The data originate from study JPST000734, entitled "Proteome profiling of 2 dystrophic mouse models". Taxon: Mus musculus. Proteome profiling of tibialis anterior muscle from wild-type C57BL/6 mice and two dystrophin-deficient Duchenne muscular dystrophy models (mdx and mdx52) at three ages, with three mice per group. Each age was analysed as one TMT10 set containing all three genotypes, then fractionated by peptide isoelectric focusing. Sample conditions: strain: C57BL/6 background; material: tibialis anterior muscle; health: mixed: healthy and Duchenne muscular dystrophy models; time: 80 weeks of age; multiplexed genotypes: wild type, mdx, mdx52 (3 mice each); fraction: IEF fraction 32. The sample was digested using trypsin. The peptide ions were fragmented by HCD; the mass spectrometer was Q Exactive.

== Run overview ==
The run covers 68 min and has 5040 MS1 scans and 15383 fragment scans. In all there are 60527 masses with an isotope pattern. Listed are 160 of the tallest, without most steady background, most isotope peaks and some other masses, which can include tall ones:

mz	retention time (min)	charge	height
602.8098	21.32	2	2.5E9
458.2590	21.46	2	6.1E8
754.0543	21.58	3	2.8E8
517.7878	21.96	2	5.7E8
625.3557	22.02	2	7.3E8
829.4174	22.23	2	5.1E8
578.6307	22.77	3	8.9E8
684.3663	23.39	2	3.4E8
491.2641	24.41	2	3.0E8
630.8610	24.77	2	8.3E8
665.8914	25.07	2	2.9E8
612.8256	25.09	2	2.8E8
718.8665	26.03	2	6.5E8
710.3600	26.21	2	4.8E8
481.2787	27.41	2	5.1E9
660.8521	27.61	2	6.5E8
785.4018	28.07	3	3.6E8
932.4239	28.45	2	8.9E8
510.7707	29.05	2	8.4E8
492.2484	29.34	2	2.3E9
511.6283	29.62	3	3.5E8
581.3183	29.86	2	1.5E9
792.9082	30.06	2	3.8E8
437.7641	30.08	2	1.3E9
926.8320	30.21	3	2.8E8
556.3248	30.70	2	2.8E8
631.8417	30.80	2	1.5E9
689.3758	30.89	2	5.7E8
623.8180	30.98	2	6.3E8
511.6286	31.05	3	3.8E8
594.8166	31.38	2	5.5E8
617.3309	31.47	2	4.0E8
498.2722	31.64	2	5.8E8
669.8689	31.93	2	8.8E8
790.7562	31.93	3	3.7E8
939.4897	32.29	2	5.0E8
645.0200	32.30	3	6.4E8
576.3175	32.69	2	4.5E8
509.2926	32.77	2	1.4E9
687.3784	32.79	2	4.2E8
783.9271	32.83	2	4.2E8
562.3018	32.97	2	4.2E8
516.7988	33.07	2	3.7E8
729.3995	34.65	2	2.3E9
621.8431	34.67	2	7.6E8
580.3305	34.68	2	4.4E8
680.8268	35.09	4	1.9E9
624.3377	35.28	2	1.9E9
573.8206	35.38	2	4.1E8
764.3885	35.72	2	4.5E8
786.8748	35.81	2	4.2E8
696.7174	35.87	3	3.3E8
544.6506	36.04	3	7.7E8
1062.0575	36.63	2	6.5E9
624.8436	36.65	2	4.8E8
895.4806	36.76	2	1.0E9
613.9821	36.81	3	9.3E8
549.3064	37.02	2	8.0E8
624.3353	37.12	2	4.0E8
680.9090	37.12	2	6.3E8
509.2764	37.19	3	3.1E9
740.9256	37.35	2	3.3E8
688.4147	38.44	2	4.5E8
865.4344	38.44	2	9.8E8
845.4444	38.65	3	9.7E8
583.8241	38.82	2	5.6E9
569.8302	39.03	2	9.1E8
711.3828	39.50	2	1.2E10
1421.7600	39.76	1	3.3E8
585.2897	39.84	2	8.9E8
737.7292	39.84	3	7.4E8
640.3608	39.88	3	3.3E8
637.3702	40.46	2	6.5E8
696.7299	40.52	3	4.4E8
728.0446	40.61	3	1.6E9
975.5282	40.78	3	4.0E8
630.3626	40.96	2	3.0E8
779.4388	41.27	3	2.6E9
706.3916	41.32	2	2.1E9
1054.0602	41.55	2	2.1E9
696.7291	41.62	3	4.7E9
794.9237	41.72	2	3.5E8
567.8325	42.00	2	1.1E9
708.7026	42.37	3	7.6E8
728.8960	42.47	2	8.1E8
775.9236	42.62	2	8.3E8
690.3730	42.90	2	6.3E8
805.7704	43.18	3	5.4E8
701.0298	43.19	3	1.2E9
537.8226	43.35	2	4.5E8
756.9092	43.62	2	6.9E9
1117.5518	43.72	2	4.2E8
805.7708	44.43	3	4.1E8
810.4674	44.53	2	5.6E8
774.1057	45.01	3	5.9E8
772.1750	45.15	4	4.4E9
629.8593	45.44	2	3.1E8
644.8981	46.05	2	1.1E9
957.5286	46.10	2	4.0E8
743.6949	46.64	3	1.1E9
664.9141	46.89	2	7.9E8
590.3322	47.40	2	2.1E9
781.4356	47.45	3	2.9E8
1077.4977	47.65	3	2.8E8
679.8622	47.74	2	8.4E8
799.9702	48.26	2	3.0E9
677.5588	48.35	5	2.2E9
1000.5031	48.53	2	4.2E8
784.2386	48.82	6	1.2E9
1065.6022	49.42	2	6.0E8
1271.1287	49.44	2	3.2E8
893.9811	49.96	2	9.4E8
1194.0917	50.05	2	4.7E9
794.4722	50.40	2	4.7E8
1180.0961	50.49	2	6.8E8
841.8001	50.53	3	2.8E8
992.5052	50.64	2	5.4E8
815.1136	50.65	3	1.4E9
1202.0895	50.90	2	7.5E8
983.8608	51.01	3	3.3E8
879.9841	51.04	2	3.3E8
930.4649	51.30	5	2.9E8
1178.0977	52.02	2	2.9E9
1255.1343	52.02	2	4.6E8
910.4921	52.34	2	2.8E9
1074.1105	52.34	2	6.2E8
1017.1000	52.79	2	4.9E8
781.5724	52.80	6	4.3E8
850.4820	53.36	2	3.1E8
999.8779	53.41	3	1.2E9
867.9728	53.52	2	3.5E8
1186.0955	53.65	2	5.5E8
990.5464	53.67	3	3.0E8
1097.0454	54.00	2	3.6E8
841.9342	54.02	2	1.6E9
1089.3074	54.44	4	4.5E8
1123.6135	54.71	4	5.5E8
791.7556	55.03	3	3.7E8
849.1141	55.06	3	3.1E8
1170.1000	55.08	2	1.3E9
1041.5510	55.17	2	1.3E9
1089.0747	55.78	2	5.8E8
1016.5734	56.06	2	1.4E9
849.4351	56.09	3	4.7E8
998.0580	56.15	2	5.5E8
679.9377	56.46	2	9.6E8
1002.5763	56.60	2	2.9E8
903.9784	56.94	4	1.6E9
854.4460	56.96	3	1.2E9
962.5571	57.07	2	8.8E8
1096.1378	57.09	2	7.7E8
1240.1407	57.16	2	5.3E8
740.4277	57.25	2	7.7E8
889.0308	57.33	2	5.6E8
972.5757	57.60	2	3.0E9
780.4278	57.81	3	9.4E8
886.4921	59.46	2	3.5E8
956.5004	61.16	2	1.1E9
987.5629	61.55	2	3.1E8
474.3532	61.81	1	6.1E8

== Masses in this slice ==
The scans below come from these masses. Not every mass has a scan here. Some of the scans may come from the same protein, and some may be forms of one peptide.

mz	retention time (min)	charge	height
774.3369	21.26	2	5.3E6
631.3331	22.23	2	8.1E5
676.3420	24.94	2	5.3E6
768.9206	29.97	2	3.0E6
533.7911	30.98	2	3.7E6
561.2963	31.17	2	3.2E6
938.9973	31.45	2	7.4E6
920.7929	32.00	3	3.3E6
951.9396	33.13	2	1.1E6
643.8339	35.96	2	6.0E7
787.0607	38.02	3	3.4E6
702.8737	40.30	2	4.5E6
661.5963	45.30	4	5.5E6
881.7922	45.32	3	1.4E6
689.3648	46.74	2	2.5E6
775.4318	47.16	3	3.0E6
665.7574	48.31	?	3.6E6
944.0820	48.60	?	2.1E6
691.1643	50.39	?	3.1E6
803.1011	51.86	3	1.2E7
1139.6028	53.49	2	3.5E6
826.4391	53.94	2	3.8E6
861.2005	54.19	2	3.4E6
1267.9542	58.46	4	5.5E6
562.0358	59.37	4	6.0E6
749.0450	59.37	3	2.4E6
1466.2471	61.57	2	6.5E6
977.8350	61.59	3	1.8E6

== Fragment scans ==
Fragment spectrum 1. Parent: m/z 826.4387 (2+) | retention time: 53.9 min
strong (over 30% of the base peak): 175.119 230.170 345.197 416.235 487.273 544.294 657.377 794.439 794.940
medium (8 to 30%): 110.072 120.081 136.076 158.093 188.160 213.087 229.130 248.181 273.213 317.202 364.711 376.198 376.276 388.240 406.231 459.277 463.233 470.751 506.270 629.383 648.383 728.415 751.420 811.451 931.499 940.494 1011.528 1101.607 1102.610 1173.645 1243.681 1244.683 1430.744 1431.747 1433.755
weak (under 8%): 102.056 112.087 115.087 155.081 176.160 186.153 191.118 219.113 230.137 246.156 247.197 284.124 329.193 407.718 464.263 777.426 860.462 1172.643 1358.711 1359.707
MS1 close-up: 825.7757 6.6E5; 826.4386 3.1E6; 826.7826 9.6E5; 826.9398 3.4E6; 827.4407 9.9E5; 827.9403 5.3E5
Peak labels:
  175.119 y1 +R
  246.156 y2 +A
  464.263 y4 +AF
  648.383 y6 +AI
  777.426 y7 +E
  345.197 b1 +[+229.1629]-D
  416.235 b2 +A
  487.273 b3 +A
  544.294 b4 +G
  657.377 b5 +I
  728.415 b6 +A
  158.093 y1-NH3
  229.130 y2-NH3
  376.198 y3-NH3
  860.462 y8-CH4SO
  931.499 y9-CH4SO
  1101.607 y11-CH4SO
  1172.643 y12-CH4SO
  1243.681 y13-CH4SO
  811.451 b7-CH4SO
  940.494 b8-CH4SO
  1011.528 b9-CH4SO
  317.202 a1
  388.240 a2
  459.277 a3
  629.383 a5
  794.439 prec-CH4SO²⁺
  191.118 internal-AF-CO
  219.113 internal-AF
  102.056 E immonium
  112.087 R-NH3 immonium
  120.081 F immonium
  230.170 cleaved tag
  794.940 prec-CH4SO²⁺ isotope
  1102.610 y11-CH4SO isotope
  1244.683 y13-CH4SO isotope
Candidate sequences:
* [+229.1629]-DAAGIAM[+15.9949]EAIAFAR: 99%

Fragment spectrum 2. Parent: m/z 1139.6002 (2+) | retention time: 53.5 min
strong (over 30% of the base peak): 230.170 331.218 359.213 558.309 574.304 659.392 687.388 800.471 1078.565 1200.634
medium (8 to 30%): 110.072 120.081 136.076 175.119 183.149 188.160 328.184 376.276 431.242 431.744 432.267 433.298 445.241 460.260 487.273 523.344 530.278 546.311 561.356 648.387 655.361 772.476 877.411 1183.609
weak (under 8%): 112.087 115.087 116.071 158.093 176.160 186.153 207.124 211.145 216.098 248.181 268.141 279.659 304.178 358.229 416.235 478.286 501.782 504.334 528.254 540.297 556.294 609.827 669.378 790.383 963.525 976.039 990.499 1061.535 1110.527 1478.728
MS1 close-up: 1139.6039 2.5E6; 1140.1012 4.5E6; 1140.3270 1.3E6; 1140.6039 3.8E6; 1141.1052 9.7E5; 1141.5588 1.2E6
Peak labels:
  175.119 y1 +R
  431.242 y3 +QQ
  790.383 y7
  877.411 y8 +S
  990.499 y9 +L
  1200.634 y11 +PL
  1478.728 y13 +YD
  359.213 b1 +[+229.1629]-E
  460.260 b2 +T
  574.304 b3 +N
  687.388 b4 +L
  800.471 b5 +L
  963.525 b6 +Y
  1078.565 b7 +D
  158.093 y1-NH3
  528.254 y4-NH3
  1183.609 y11-NH3
  556.294 b3-H2O
  669.378 b4-H2O
  1061.535 b7-NH3
  331.218 a1
  432.267 a2
  546.311 a3
  659.392 a4
  772.476 a5
  183.149 internal-PL-CO
  211.145 internal-PL
  216.098 internal-TN
  112.087 R-NH3 immonium
  136.076 Y immonium
  230.170 cleaved tag
Candidate sequences:
* [+229.1629]-ETNLLYDPLLSASSNQQR: 99%

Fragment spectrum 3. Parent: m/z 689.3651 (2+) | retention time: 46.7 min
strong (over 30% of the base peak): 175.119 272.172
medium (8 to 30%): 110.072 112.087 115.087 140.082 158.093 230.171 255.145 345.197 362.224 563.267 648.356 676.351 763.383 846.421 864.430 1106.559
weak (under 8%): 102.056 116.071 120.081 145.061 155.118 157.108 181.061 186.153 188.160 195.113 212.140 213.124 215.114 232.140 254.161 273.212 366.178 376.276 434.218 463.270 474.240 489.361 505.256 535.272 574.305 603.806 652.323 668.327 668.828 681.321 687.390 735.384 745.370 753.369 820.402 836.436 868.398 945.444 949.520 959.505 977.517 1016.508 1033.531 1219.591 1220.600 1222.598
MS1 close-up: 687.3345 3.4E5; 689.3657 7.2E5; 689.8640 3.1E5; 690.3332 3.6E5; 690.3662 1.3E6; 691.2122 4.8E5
Peak labels:
  175.119 y1 +R
  272.172 y2 +P
  1033.531 y8
  345.197 b1 +[+229.1629]-D
  563.267 b2 +W[+31.9898]
  676.351 b3 +L
  763.383 b4 +S
  864.430 b5 +T
  977.517 b6 +L
  1106.559 b7 +E
  157.108 y1-H2O
  158.093 y1-NH3
  254.161 y2-H2O
  255.145 y2-NH3
  1016.508 y8-NH3
  745.370 b4-H2O
  846.421 b5-H2O
  959.505 b6-H2O
  535.272 a2
  648.356 a3
  735.384 a4
  836.436 a5
  949.520 a6
  102.056 E immonium
  112.087 R-NH3 immonium
  230.171 cleaved tag
Candidate sequences:
* [+229.1629]-DW[+31.9898]LSTLEPR: 90%

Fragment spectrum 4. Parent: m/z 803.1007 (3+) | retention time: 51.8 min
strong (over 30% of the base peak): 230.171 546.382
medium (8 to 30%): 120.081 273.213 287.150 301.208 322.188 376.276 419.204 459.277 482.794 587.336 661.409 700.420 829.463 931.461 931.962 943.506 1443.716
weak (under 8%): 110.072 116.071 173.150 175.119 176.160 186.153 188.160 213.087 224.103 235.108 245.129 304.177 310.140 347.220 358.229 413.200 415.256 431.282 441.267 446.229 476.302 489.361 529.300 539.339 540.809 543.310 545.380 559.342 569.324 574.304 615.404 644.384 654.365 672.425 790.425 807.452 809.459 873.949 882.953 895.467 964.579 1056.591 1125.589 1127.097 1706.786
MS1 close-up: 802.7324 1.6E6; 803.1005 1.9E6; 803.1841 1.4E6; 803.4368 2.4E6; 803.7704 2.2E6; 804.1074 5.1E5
Peak labels:
  376.276 y1 +K[+229.1629]
  489.361 y2 +L
  546.382 y3 +G
  661.409 y4 +D
  964.579 y6 +FR
  482.794 y6²⁺
  301.208 b1 +[+229.1629]-A
  358.229 b2 +G
  459.277 b3 +T
  587.336 b4 +Q
  700.420 b5 +I
  829.463 b6 +E
  943.506 b7 +N
  1056.591 b8 +I
  1443.716 b11 +EE[+14.0157]D
  873.949 b13²⁺ +FR
  931.461 b14²⁺ +D
  644.384 y4-NH3
  441.267 b3-H2O
  569.324 b4-H2O
  273.213 a1
  431.282 a3
  559.342 a4
  672.425 a5
  304.177 internal-FR
  419.204 internal-DFR
  120.081 F immonium
  230.171 cleaved tag
  931.962 b14²⁺ isotope
Candidate sequences:
* [+229.1629]-AGTQIENIEE[+14.0157]DFRDGLK[+229.1629]: 40%
* [+229.1629]-AGTQIENIE[+14.0157]EDFRDGLK[+229.1629]: 35%
* [+229.1629]-AGTQIENIEED[+14.0157]FRDGLK[+229.1629]: 15%
Too few site-determining ions to place the modification firmly.

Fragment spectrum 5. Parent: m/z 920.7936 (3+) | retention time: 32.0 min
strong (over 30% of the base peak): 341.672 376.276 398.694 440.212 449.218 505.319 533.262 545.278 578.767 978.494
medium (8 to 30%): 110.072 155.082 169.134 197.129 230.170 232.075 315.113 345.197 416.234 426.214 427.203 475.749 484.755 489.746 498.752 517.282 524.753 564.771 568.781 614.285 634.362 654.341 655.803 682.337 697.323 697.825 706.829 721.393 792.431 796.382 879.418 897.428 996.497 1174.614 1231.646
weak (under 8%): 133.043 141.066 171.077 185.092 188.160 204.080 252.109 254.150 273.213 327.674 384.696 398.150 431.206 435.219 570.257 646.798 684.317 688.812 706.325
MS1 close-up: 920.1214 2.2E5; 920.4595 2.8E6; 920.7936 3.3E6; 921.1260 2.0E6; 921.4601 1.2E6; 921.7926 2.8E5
Peak labels:
  376.276 y1 +K[+229.1629]
  505.319 y2 +E
  634.362 y3 +E
  721.393 y4 +S
  792.431 y5 +A
  978.494 y7 +GE
  489.746 y7²⁺
  1174.614 y9 +PV
  1231.646 y10 +G
  345.197 b1 +[+229.1629]-D
  416.234 b2 +A
  545.278 b3 +E
  682.337 b4 +H
  341.672 b4²⁺
  796.382 b5 +N
  398.694 b5²⁺
  897.428 b6 +T
  449.218 b6²⁺
  996.497 b7 +V
  498.752 b7²⁺
  578.767 b8²⁺ +C[+57.0215]
  614.285 b9²⁺ +A
  879.418 b6-H2O
  440.212 b6-H2O²⁺
  570.257 b8-NH3²⁺
  655.803 b10-H2O²⁺
  706.325 b11-H2O²⁺
  517.282 a3
  654.341 a4
  155.082 internal-GP
  169.134 internal-PV-CO
  197.129 internal-PV
  204.080 internal-C[+57.0215]A-CO
  232.075 internal-C[+57.0215]A
  252.109 internal-HN
  254.150 internal-VGP
  110.072 H immonium
  133.043 C(cam) immonium
  230.170 cleaved tag
  706.829 b11-H2O²⁺ isotope
Candidate sequences:
* [+229.1629]-DAEHNTVC[+57.0215]ATTVGPVGEASEEK[+229.1629] picked at isotope +1: 99%

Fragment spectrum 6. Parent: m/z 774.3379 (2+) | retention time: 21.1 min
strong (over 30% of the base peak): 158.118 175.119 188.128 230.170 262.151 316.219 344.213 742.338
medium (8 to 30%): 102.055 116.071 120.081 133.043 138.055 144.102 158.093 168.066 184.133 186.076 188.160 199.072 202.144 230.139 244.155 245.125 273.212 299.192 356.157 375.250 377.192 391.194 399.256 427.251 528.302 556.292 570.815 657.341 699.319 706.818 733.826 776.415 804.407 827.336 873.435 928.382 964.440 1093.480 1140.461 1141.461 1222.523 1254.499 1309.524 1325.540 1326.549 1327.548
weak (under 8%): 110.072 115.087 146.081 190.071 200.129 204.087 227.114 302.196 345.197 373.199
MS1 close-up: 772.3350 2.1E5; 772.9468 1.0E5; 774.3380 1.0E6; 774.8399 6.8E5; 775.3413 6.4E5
Peak labels:
  175.119 y1 +R
  262.151 y2 +S
  391.194 y3 +E
  827.336 y6 +FC[+57.0215]E
  928.382 y7 +T
  344.213 b1 +[+229.1629]-N
  158.093 y1-NH3
  245.125 y2-NH3
  427.251 b2-CH4SO
  556.292 b3-CH4SO
  657.341 b4-CH4SO
  804.407 b5-CH4SO
  964.440 b6-CH4SO
  1093.480 b7-CH4SO
  1140.461 b7-NH3
  1222.523 b8-CH4SO
  316.219 a1
  742.338 prec-CH4SO²⁺
  102.055 E immonium
  120.081 F immonium
  133.043 C(cam) immonium
  230.170 cleaved tag
  1141.461 b7-NH3 isotope
Candidate sequences:
* [+229.1629]-NM[+15.9949]ETFC[+57.0215]EESR: 99%

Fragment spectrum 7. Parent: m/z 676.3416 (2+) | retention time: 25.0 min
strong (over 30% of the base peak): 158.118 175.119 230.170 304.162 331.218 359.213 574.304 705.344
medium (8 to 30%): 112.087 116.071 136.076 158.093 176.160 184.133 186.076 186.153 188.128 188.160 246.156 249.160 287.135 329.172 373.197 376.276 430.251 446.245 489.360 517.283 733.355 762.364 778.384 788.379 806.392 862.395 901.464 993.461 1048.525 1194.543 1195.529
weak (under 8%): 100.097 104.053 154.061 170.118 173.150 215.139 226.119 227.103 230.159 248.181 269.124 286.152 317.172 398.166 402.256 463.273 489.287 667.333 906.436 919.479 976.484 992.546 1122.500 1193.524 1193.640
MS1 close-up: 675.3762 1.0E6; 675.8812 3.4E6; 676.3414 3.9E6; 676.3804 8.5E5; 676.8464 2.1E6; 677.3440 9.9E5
Peak labels:
  175.119 y1 +R
  304.162 y2 +E
  778.384 y6
  906.436 y7 +Q
  993.461 y8 +S
  359.213 b1 +[+229.1629]-E
  446.245 b2 +S
  574.304 b3 +Q
  705.344 b4 +M
  806.392 b5 +T
  919.479 b6 +I
  1048.525 b7 +E
  158.093 y1-NH3
  286.152 y2-H2O
  287.135 y2-NH3
  788.379 b5-H2O
  901.464 b6-H2O
  331.218 a1
  667.333 prec-H2O²⁺
  215.139 internal-TI
  104.053 M immonium
  112.087 R-NH3 immonium
  230.170 cleaved tag
Candidate sequences:
* [+229.1629]-ESQMTIEER: 99%
Another precursor seems to contribute: [+229.1629]-EASSEELK[+229.1629] [z=2] - y1 376.276, b2 430.251, y2 489.360, b3 517.283, b5 733.355, b6 862.395, y7 992.546

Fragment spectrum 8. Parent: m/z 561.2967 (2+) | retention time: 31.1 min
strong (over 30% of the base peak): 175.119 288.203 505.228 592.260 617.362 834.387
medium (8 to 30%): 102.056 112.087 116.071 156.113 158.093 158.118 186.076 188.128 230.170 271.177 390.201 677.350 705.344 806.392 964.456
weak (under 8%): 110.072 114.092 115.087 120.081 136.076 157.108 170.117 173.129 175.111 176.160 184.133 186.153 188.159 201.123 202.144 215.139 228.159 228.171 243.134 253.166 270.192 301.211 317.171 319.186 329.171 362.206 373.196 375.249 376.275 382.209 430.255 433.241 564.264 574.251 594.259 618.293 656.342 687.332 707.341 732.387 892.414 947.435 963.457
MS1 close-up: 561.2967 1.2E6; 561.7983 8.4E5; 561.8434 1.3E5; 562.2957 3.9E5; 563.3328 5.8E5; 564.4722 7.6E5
Peak labels:
  175.119 y1 +R
  288.203 y2 +L
  617.362 y5 +SLE
  732.387 y6 +D
  390.201 b1 +[+229.1629]-C[+57.0215]
  505.228 b2 +D
  592.260 b3 +S
  705.344 b4 +L
  834.387 b5 +E
  157.108 y1-H2O
  158.093 y1-NH3
  270.192 y2-H2O
  271.177 y2-NH3
  574.251 b3-H2O
  687.332 b4-H2O
  362.206 a1
  564.264 a3
  677.350 a4
  806.392 a5
  173.129 internal-SL-CO
  201.123 internal-SL
  215.139 internal-LE-CO
  243.134 internal-LE
  102.056 E immonium
  112.087 R-NH3 immonium
  230.170 cleaved tag
Candidate sequences:
* [+229.1629]-C[+57.0215]DSLELR: 99%

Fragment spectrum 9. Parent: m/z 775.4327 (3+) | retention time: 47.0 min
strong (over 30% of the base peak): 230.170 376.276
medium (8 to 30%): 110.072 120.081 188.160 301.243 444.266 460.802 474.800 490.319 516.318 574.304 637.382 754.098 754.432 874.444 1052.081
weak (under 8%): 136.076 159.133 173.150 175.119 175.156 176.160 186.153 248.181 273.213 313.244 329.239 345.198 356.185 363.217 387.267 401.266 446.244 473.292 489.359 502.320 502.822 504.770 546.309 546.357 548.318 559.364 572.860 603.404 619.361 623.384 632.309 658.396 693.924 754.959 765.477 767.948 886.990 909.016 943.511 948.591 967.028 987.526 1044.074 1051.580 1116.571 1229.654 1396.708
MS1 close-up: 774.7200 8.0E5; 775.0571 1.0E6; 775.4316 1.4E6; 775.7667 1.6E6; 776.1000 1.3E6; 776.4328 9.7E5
Peak labels:
  376.276 y1 +K[+229.1629]
  490.319 y2 +N
  619.361 y3 +E
  874.444 y6 +D[-18.0106]GT
  987.526 y7 +L
  1116.571 y8 +E
  1229.654 y9 +I
  329.239 b1 +[+229.1629]-V
  444.266 b2 +D
  401.266 b3²⁺ +K[+229.1629]
  948.591 b4 +F
  474.800 b4²⁺
  548.318 b5²⁺ +M[+15.9949]
  473.292 y2-NH3
  301.243 a1
  754.098 prec-CH4SO³⁺
  120.081 F immonium
  230.170 cleaved tag
  754.432 prec-CH4SO³⁺ isotope
Candidate sequences:
* [+229.1629]-VDK[+229.1629]FM[+15.9949]IELD[-18.0106]GTENK[+229.1629]: 75%
* [+229.1629]-VDK[+229.1629]FM[+15.9949]IELDGT[-18.0106]ENK[+229.1629]: 15%
Too few site-determining ions to place the modification firmly.

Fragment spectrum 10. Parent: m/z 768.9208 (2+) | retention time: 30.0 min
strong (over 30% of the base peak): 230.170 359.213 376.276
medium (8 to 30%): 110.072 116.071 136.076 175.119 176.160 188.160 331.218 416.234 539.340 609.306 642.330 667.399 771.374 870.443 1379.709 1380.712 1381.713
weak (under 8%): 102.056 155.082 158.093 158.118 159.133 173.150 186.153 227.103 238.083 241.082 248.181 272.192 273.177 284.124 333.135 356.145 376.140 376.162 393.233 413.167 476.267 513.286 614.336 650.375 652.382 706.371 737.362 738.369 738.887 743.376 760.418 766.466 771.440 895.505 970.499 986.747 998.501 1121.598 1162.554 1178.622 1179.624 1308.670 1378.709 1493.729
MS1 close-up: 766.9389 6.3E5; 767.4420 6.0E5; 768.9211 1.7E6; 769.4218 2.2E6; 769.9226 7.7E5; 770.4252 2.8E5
Peak labels:
  376.276 y1 +K[+229.1629]
  539.340 y2 +Y
  667.399 y3 +Q
  766.466 y4 +V
  895.505 y5 +E
  1121.598 y7 +PE
  1178.622 y8 +G
  359.213 b1 +[+229.1629]-E
  416.234 b2 +G
  513.286 b3 +P
  642.330 b4 +E
  771.374 b5 +E
  870.443 b6 +V
  998.501 b7 +Q
  650.375 y3-NH3
  331.218 a1
  614.336 a4
  743.376 a5
  970.499 a7
  155.082 internal-GP
  227.103 internal-PE
  284.124 internal-GPE
  356.145 internal-PEE
  413.167 internal-GPEE
  102.056 E immonium
  136.076 Y immonium
  230.170 cleaved tag
  1179.624 y8 isotope
Candidate sequences:
* [+229.1629]-EGPEEVQYK[+229.1629]: 99%

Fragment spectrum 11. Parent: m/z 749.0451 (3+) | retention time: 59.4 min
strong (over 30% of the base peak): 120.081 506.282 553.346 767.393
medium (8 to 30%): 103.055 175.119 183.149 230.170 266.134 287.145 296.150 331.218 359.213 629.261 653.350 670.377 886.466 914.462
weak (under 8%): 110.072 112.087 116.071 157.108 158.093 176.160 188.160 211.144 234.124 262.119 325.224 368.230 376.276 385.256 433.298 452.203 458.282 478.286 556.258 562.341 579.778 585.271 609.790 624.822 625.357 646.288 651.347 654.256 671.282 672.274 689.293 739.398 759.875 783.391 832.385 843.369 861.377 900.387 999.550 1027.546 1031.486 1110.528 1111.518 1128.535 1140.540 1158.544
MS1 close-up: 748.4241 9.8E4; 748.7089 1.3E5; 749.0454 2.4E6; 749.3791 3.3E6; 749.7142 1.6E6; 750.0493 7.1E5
Peak labels:
  175.119 y1 +R
  385.256 y3 +PI
  553.346 y5 +PA
  609.790 y11²⁺
  359.213 b1 +[+229.1629]-E
  506.282 b2 +F
  653.350 b3 +F
  767.393 b4 +N
  914.462 b5 +F
  1027.546 b6 +L
  157.108 y1-H2O
  158.093 y1-NH3
  368.230 y3-NH3
  689.293 y6-NH3
  452.203 y8-H2O²⁺
  331.218 a1
  478.286 a2
  625.357 a3
  739.398 a4
  886.466 a5
  999.550 a6
  183.149 internal-LP-CO
  211.144 internal-LP
  234.124 internal-FN-CO
  262.119 internal-FN
  556.258 internal-FFNF
  112.087 R-NH3 immonium
  120.081 F immonium
  230.170 cleaved tag
Candidate sequences:
* [+229.1629]-EFFNFLPLSSQDPAPIR and a calcium ion in place of two protons (+37.947 Da), position not fixed by the fragments: 90%

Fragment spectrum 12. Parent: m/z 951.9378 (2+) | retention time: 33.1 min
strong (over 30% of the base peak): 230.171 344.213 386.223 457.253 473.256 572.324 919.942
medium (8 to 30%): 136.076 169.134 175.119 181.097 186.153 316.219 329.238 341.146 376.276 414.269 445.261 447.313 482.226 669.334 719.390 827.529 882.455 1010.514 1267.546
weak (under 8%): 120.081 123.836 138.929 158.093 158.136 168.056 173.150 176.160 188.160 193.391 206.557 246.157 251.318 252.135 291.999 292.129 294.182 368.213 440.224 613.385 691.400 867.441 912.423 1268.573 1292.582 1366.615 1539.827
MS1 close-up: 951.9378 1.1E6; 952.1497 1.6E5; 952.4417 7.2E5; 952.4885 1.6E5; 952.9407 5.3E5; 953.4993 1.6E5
Peak labels:
  175.119 y1 +R
  246.157 y2 +A
  344.213 b1 +[+229.1629]-N
  473.256 b2 +E
  572.324 b3 +V
  719.390 b4 +F
  882.455 b5 +Y
  1010.514 b6 +Q
  158.093 y1-NH3
  457.253 y4-CH4SO
  669.334 y6-CH4SO
  1267.546 y10-CH4SO
  1366.615 y11-CH4SO
  316.219 a1
  445.261 a2
  691.400 a4
  919.942 prec-CH4SO²⁺
  341.146 internal-PDQ
  120.081 F immonium
  136.076 Y immonium
  230.171 cleaved tag
Candidate sequences:
* [+229.1629]-NEVFYQC[+57.0215]PDQM[+15.9949]AR: 99%

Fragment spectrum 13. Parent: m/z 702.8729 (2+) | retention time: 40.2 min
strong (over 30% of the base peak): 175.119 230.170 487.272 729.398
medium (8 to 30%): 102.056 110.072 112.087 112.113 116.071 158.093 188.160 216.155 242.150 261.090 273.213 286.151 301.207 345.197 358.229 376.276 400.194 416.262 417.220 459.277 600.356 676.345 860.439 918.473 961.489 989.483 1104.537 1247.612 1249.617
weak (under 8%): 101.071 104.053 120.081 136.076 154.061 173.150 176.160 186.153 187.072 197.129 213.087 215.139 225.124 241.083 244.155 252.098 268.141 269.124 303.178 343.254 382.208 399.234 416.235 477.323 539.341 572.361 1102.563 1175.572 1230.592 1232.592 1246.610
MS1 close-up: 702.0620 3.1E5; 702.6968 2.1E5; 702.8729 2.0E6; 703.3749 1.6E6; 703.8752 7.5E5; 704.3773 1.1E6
Peak labels:
  175.119 y1 +R
  303.178 y2 +Q
  416.262 y3 +L
  676.345 y5 +ME
  918.473 y7 +IE
  1104.537 y9 +GE
  301.207 b1 +[+229.1629]-A
  358.229 b2 +G
  487.272 b3 +E
  600.356 b4 +I
  729.398 b5 +E
  860.439 b6 +M
  989.483 b7 +E
  1102.563 b8 +L
  158.093 y1-NH3
  286.151 y2-NH3
  399.234 y3-NH3
  273.213 a1
  459.277 a3
  572.361 a4
  961.489 a7
  187.072 internal-GE
  242.150 internal-LQ
  261.090 internal-EM
  101.071 Q immonium
  102.056 E immonium
  104.053 M immonium
  112.087 R-NH3 immonium
  230.170 cleaved tag
Candidate sequences:
* [+229.1629]-AGEIEMELQR: 99%

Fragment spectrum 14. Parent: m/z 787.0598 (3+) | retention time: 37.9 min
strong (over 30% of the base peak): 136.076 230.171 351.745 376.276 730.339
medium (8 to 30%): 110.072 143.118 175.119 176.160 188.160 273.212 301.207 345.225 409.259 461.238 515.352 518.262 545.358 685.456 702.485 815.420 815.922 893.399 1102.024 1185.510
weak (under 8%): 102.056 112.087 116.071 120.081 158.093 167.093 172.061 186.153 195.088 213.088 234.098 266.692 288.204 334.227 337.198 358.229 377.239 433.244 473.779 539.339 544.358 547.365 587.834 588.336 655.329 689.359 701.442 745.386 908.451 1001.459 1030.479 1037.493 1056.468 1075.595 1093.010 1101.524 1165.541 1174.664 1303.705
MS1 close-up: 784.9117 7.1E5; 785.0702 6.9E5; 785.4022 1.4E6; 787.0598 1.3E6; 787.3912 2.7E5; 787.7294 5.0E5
Peak labels:
  376.276 y1 +K[+229.1629]
  266.692 y2²⁺ +R
  702.485 y4 +GI
  351.745 y4²⁺
  409.259 y5²⁺ +D
  473.779 y6²⁺ +E
  1075.595 y7 +E
  1174.664 y8 +V
  587.834 y8²⁺
  1303.705 y9 +E
  815.420 y11²⁺ +YY
  301.207 b1 +[+229.1629]-A
  461.238 b2 +C[+57.0215]
  518.262 b3 +G
  730.339 b5 +PD
  893.399 b6 +Y
  1056.468 b7 +Y
  1185.510 b8 +E
  515.352 y2-NH3
  685.456 y4-NH3
  273.212 a1
  433.244 a2
  213.088 internal-PD
  102.056 E immonium
  112.087 R-NH3 immonium
  136.076 Y immonium
  230.171 cleaved tag
  588.336 y8²⁺ isotope
  815.922 y11²⁺ isotope
Candidate sequences:
* [+229.1629]-AC[+57.0215]GPDYYEVEEDGIRK[+229.1629]: 99%

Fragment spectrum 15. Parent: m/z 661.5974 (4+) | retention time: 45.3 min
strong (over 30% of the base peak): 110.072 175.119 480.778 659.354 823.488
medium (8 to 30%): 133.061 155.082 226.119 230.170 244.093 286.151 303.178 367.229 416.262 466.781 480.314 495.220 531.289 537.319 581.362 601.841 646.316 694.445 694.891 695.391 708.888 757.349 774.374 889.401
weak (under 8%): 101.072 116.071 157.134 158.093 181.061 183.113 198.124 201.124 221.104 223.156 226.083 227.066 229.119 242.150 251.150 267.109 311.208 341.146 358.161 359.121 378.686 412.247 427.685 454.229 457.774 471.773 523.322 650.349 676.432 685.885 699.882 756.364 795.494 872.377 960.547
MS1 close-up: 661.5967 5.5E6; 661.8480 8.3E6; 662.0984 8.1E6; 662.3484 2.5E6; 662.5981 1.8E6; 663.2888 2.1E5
Peak labels:
  175.119 y1 +R
  303.178 y2 +Q
  416.262 y3 +L
  531.289 y4 +D
  646.316 y5 +D
  774.374 y6 +Q
  889.401 y7 +D
  367.229 b1 +[+229.1629]-H
  480.314 b2 +I
  581.362 b3 +T
  694.445 b4 +L
  823.488 b5 +E
  412.247 b5²⁺
  960.547 b6 +H
  480.778 b6²⁺
  537.319 b7²⁺ +L
  601.841 b8²⁺ +E
  659.354 b9²⁺ +D
  708.888 b10²⁺ +V
  158.093 y1-NH3
  286.151 y2-NH3
  756.364 y6-H2O
  757.349 y6-NH3
  378.686 y6-H2O²⁺
  872.377 y7-NH3
  676.432 b4-H2O
  471.773 b6-H2O²⁺
  650.349 b9-H2O²⁺
  699.882 b10-H2O²⁺
  795.494 a5
  155.082 internal-PG
  201.124 internal-LD-CO
  223.156 internal-HL-CO
  226.119 internal-PGA
  229.119 internal-LD
  242.150 internal-LQ
  244.093 internal-DQ
  251.150 internal-HL
  267.109 internal-EH
  358.161 internal-LED
  359.121 internal-DQD
  454.229 internal-PGALD
  495.220 internal-HLED
  101.072 Q immonium
  110.072 H immonium
  230.170 cleaved tag
Candidate sequences:
* [+229.1629]-HITLEHLEDVPGALDQDDLQR: 99%

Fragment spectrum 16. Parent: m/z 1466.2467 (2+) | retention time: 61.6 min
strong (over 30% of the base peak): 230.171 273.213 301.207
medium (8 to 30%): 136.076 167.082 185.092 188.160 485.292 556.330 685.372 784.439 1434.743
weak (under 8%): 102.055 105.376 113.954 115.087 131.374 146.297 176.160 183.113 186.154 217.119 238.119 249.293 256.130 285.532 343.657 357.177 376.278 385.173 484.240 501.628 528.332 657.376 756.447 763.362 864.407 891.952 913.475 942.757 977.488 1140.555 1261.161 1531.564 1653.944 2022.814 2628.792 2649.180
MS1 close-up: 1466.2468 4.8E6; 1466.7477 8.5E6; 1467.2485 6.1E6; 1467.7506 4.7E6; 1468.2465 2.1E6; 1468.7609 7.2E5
Peak labels:
  217.119 y2 +PT
  763.362 y7
  864.407 y8 +T
  977.488 y9 +L
  1140.555 y10 +Y
  301.207 b1 +[+229.1629]-A
  485.292 b3 +PS
  556.330 b4 +A
  685.372 b5 +E
  784.439 b6 +V
  913.475 b7 +E
  102.055 y1-H2O
  273.213 a1
  528.332 a4
  657.376 a5
  756.447 a6
  167.082 internal-PS-H2O
  185.092 internal-PS
  238.119 internal-PSA-H2O
  256.130 internal-PSA
  385.173 internal-PSAE
  484.240 internal-PSAEV
  136.076 Y immonium
  230.171 cleaved tag
Candidate sequences:
* [+229.1629]-APSAEVEM[+15.9949]TAYVLLAYLTSESSRPT: 90%

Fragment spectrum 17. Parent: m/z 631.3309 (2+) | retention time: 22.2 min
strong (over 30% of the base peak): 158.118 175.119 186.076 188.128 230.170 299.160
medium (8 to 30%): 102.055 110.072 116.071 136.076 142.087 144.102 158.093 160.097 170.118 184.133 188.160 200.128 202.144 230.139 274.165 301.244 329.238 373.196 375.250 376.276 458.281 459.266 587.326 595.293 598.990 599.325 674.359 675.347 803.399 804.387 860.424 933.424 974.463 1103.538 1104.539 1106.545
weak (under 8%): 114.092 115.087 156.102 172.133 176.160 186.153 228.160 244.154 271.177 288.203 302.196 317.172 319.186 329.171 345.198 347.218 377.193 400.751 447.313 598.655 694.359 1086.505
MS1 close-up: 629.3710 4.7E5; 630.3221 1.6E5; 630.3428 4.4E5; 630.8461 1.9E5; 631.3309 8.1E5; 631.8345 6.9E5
Peak labels:
  175.119 y1 +R
  288.203 y2 +L
  459.266 y4 +GN
  230.139 y4²⁺
  675.347 y6 +SE
  804.387 y7 +E
  933.424 y8 +E
  329.238 b1 +[+229.1629]-V
  458.281 b2 +E
  587.326 b3 +E
  674.359 b4 +S
  803.399 b5 +E
  860.424 b6 +G
  974.463 b7 +N
  158.093 y1-NH3
  271.177 y2-NH3
  329.171 y6-H2O²⁺
  301.244 a1
  102.055 E immonium
  230.170 cleaved tag
Candidate sequences:
* [+229.1629]-VEESEGNLR: 90%

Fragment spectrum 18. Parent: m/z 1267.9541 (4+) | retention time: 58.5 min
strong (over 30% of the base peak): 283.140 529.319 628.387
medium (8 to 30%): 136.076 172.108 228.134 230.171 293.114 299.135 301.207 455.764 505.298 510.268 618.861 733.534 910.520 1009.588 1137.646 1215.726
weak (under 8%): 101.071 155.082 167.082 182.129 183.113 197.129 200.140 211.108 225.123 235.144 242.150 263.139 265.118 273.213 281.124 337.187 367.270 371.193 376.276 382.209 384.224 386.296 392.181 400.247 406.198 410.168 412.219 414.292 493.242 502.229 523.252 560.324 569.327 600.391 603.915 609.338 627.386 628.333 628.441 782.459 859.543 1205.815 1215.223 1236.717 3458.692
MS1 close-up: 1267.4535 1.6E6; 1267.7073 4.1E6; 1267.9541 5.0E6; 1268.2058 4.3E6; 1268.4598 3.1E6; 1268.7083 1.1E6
Peak labels:
  376.276 y1 +K[+229.1629]
  733.534 y2 +K[+229.1629]
  367.270 y2²⁺
  1205.815 y4 +K[+229.1629]D
  859.543 y10²⁺
  1215.223 y16²⁺
  301.207 b1 +[+229.1629]-A
  414.292 b2 +I
  529.319 b3 +D
  628.387 b4 +V
  782.459 b6 +PG
  910.520 b7 +Q
  1009.588 b8 +V
  1137.646 b9 +Q
  1236.717 b10 +V
  273.213 a1
  386.296 a2
  600.391 a4
  155.082 internal-PG
  197.129 internal-VP
  200.140 internal-QV-CO
  228.134 internal-QV
  235.144 internal-VY-CO
  242.150 internal-LQ
  263.139 internal-VY
  265.118 internal-YE-CO
  281.124 internal-PSN-H2O
  283.140 internal-PGQ
  293.114 internal-YE
  299.135 internal-PSN
  371.193 internal-ELQ
  382.209 internal-VPGQ
  392.181 internal-VYE
  406.198 internal-YEL
  412.219 internal-PSNL
  510.268 internal-PGQVQ
  609.338 internal-PGQVQV
  101.071 Q immonium
  136.076 Y immonium
  230.171 cleaved tag
  1215.726 y16²⁺ isotope
Candidate sequences:
* [+229.1629]-AIDVPGQVQVYELQPSNLEAEQPLQEIMGAVVADK[+229.1629]DK[+229.1629]K[+229.1629] picked at isotope +2: 50%
* [+229.1629]-AIDVPGQVQVYELQPSN[+0.9840]LEAEQPLQEIMGAVVADK[+229.1629]DK[+229.1629]K[+229.1629] picked at isotope +1: 25%
* [+229.1629]-AIDVPGQVQVYELQPSNLEAEQ[+0.9840]PLQEIMGAVVADK[+229.1629]DK[+229.1629]K[+229.1629] picked at isotope +1: 5%
* [+229.1629]-AIDVPGQVQVYELQ[+0.9840]PSNLEAEQPLQEIMGAVVADK[+229.1629]DK[+229.1629]K[+229.1629] picked at isotope +1: 5%
* none of these: 15%
The extra dalton could be deamidation or an isotope peak.

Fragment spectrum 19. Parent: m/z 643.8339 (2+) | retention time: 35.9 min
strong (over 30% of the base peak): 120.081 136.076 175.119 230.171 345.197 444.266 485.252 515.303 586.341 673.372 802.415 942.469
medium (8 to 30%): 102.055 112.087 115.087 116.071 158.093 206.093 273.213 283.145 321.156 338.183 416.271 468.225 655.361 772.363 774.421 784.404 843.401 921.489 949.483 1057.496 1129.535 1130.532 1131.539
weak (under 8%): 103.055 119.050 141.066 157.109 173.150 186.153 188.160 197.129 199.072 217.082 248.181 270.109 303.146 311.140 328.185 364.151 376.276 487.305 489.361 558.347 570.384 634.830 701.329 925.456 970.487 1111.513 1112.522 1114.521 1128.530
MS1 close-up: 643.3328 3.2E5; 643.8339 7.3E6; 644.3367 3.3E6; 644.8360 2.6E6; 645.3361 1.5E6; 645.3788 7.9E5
Peak labels:
  175.119 y1 +R
  338.183 y2 +Y
  485.252 y3 +F
  701.329 y5 +SE
  772.363 y6 +A
  843.401 y7 +A
  942.469 y8 +V
  345.197 b1 +[+229.1629]-D
  444.266 b2 +V
  515.303 b3 +A
  586.341 b4 +A
  673.372 b5 +S
  802.415 b6 +E
  949.483 b7 +F
  157.109 y1-H2O
  158.093 y1-NH3
  321.156 y2-NH3
  468.225 y3-NH3
  655.361 b5-H2O
  784.404 b6-H2O
  416.271 a2
  487.305 a3
  558.347 a4
  774.421 a6
  921.489 a7
  634.830 prec-H2O²⁺
  199.072 internal-SE-H2O
  217.082 internal-SE
  283.145 internal-FY-CO
  311.140 internal-FY
  364.151 internal-SEF
  102.055 E immonium
  112.087 R-NH3 immonium
  120.081 F immonium
  136.076 Y immonium
  230.171 cleaved tag
Candidate sequences:
* [+229.1629]-DVAASEFYR: 99%

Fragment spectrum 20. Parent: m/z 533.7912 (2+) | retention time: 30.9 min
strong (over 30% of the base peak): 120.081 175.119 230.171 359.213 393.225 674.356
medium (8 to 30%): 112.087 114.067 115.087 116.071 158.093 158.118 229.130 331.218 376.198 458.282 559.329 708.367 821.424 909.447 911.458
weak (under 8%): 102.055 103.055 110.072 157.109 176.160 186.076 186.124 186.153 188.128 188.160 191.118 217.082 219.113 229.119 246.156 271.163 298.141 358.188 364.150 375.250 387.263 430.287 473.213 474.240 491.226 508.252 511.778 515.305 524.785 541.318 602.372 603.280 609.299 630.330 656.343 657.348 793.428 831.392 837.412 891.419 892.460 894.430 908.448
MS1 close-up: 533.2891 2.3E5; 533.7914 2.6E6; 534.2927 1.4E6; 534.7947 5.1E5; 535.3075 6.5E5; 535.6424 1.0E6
Peak labels:
  175.119 y1 +R
  246.156 y2 +A
  393.225 y3 +F
  508.252 y4 +D
  609.299 y5 +T
  708.367 y6 +V
  359.213 b1 +[+229.1629]-E
  458.282 b2 +V
  559.329 b3 +T
  674.356 b4 +D
  821.424 b5 +F
  892.460 b6 +A
  157.109 y1-H2O
  158.093 y1-NH3
  229.130 y2-NH3
  376.198 y3-NH3
  491.226 y4-NH3
  541.318 b3-H2O
  656.343 b4-H2O
  331.218 a1
  430.287 a2
  793.428 a5
  524.785 prec-H2O²⁺
  191.118 internal-FA-CO
  217.082 internal-TD
  219.113 internal-FA
  364.150 internal-TDF
  102.055 E immonium
  112.087 R-NH3 immonium
  120.081 F immonium
  230.171 cleaved tag
Candidate sequences:
* [+229.1629]-EVTDFAR: 99%

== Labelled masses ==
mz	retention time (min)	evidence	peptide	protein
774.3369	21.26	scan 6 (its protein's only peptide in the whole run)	[+229.1629]-NM[+15.9949]ETFC[+57.0215]EESR	Lars1 (rests on one peptide)
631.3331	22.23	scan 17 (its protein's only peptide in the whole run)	[+229.1629]-VEESEGNLR	Crocc (rests on one peptide)
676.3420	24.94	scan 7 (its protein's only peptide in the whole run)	[+229.1629]-ESQMTIEER	Svil (rests on one peptide)
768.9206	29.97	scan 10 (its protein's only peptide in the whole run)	[+229.1629]-EGPEEVQYK[+229.1629]	Focad (rests on one peptide)
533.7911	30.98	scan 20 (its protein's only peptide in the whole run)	[+229.1629]-EVTDFAR	Mrpl43 (rests on one peptide)
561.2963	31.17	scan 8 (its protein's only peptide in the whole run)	[+229.1629]-C[+57.0215]DSLELR	Brap (rests on one peptide)
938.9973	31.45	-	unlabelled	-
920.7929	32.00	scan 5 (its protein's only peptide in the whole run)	[+229.1629]-DAEHNTVC[+57.0215]ATTVGPVGEASEEK[+229.1629] picked at isotope +1	Son (rests on one peptide)
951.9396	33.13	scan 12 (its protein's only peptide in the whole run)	[+229.1629]-NEVFYQC[+57.0215]PDQM[+15.9949]AR	Fbxo3 (rests on one peptide)
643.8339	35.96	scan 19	[+229.1629]-DVAASEFYR	Eno3 (or a close relative)
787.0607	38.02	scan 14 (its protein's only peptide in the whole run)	[+229.1629]-AC[+57.0215]GPDYYEVEEDGIRK[+229.1629]	Egfr (rests on one peptide)
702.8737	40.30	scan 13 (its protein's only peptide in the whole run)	[+229.1629]-AGEIEMELQR	Gpt2 (rests on one peptide)
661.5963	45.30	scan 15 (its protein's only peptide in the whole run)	[+229.1629]-HITLEHLEDVPGALDQDDLQR	Ank2 (rests on one peptide)
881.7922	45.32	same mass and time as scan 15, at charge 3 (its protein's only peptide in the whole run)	[+229.1629]-HITLEHLEDVPGALDQDDLQR	Ank2 (rests on one peptide)
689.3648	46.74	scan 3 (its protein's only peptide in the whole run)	[+229.1629]-DW[+31.9898]LSTLEPR	Vps51 (rests on one peptide)
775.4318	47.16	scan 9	[+229.1629]-VDK[+229.1629]FM[+15.9949]IELD[-18.0106]GTENK[+229.1629] (site uncertain)	Eno3
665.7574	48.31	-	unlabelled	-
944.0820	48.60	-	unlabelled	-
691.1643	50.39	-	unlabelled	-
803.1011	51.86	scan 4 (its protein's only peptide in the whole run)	[+229.1629]-AGTQIENIEE[+14.0157]DFRDGLK[+229.1629] (site uncertain)	Actn1 (rests on one peptide)
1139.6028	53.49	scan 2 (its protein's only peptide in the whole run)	[+229.1629]-ETNLLYDPLLSASSNQQR	Enpep (rests on one peptide)
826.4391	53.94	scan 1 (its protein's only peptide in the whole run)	[+229.1629]-DAAGIAM[+15.9949]EAIAFAR	Srpra (rests on one peptide)
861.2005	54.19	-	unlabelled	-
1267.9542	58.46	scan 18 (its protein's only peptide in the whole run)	[+229.1629]-AIDVPGQVQVYELQPSNLEAEQPLQEIMGAVVADK[+229.1629]DK[+229.1629]K[+229.1629] picked at isotope +2 (uncertain)	Bag3 (rests on one peptide)
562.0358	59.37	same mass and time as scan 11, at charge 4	[+229.1629]-EFFNFLPLSSQDPAPIR plus a calcium ion in place of two protons (+37.947 Da), site not determined	Pccb
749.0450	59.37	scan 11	[+229.1629]-EFFNFLPLSSQDPAPIR plus a calcium ion in place of two protons (+37.947 Da), site not determined	Pccb
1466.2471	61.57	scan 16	[+229.1629]-APSAEVEM[+15.9949]TAYVLLAYLTSESSRPT	Pzp
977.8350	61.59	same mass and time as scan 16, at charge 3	[+229.1629]-APSAEVEM[+15.9949]TAYVLLAYLTSESSRPT	Pzp

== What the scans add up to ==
- Scans 9 and 19: 2 peptides of Beta-enolase (Eno3, P21550). These scans cover residues 90-103 and 245-253 of its 434 residues. 1 of the peptides could also come from a close relative.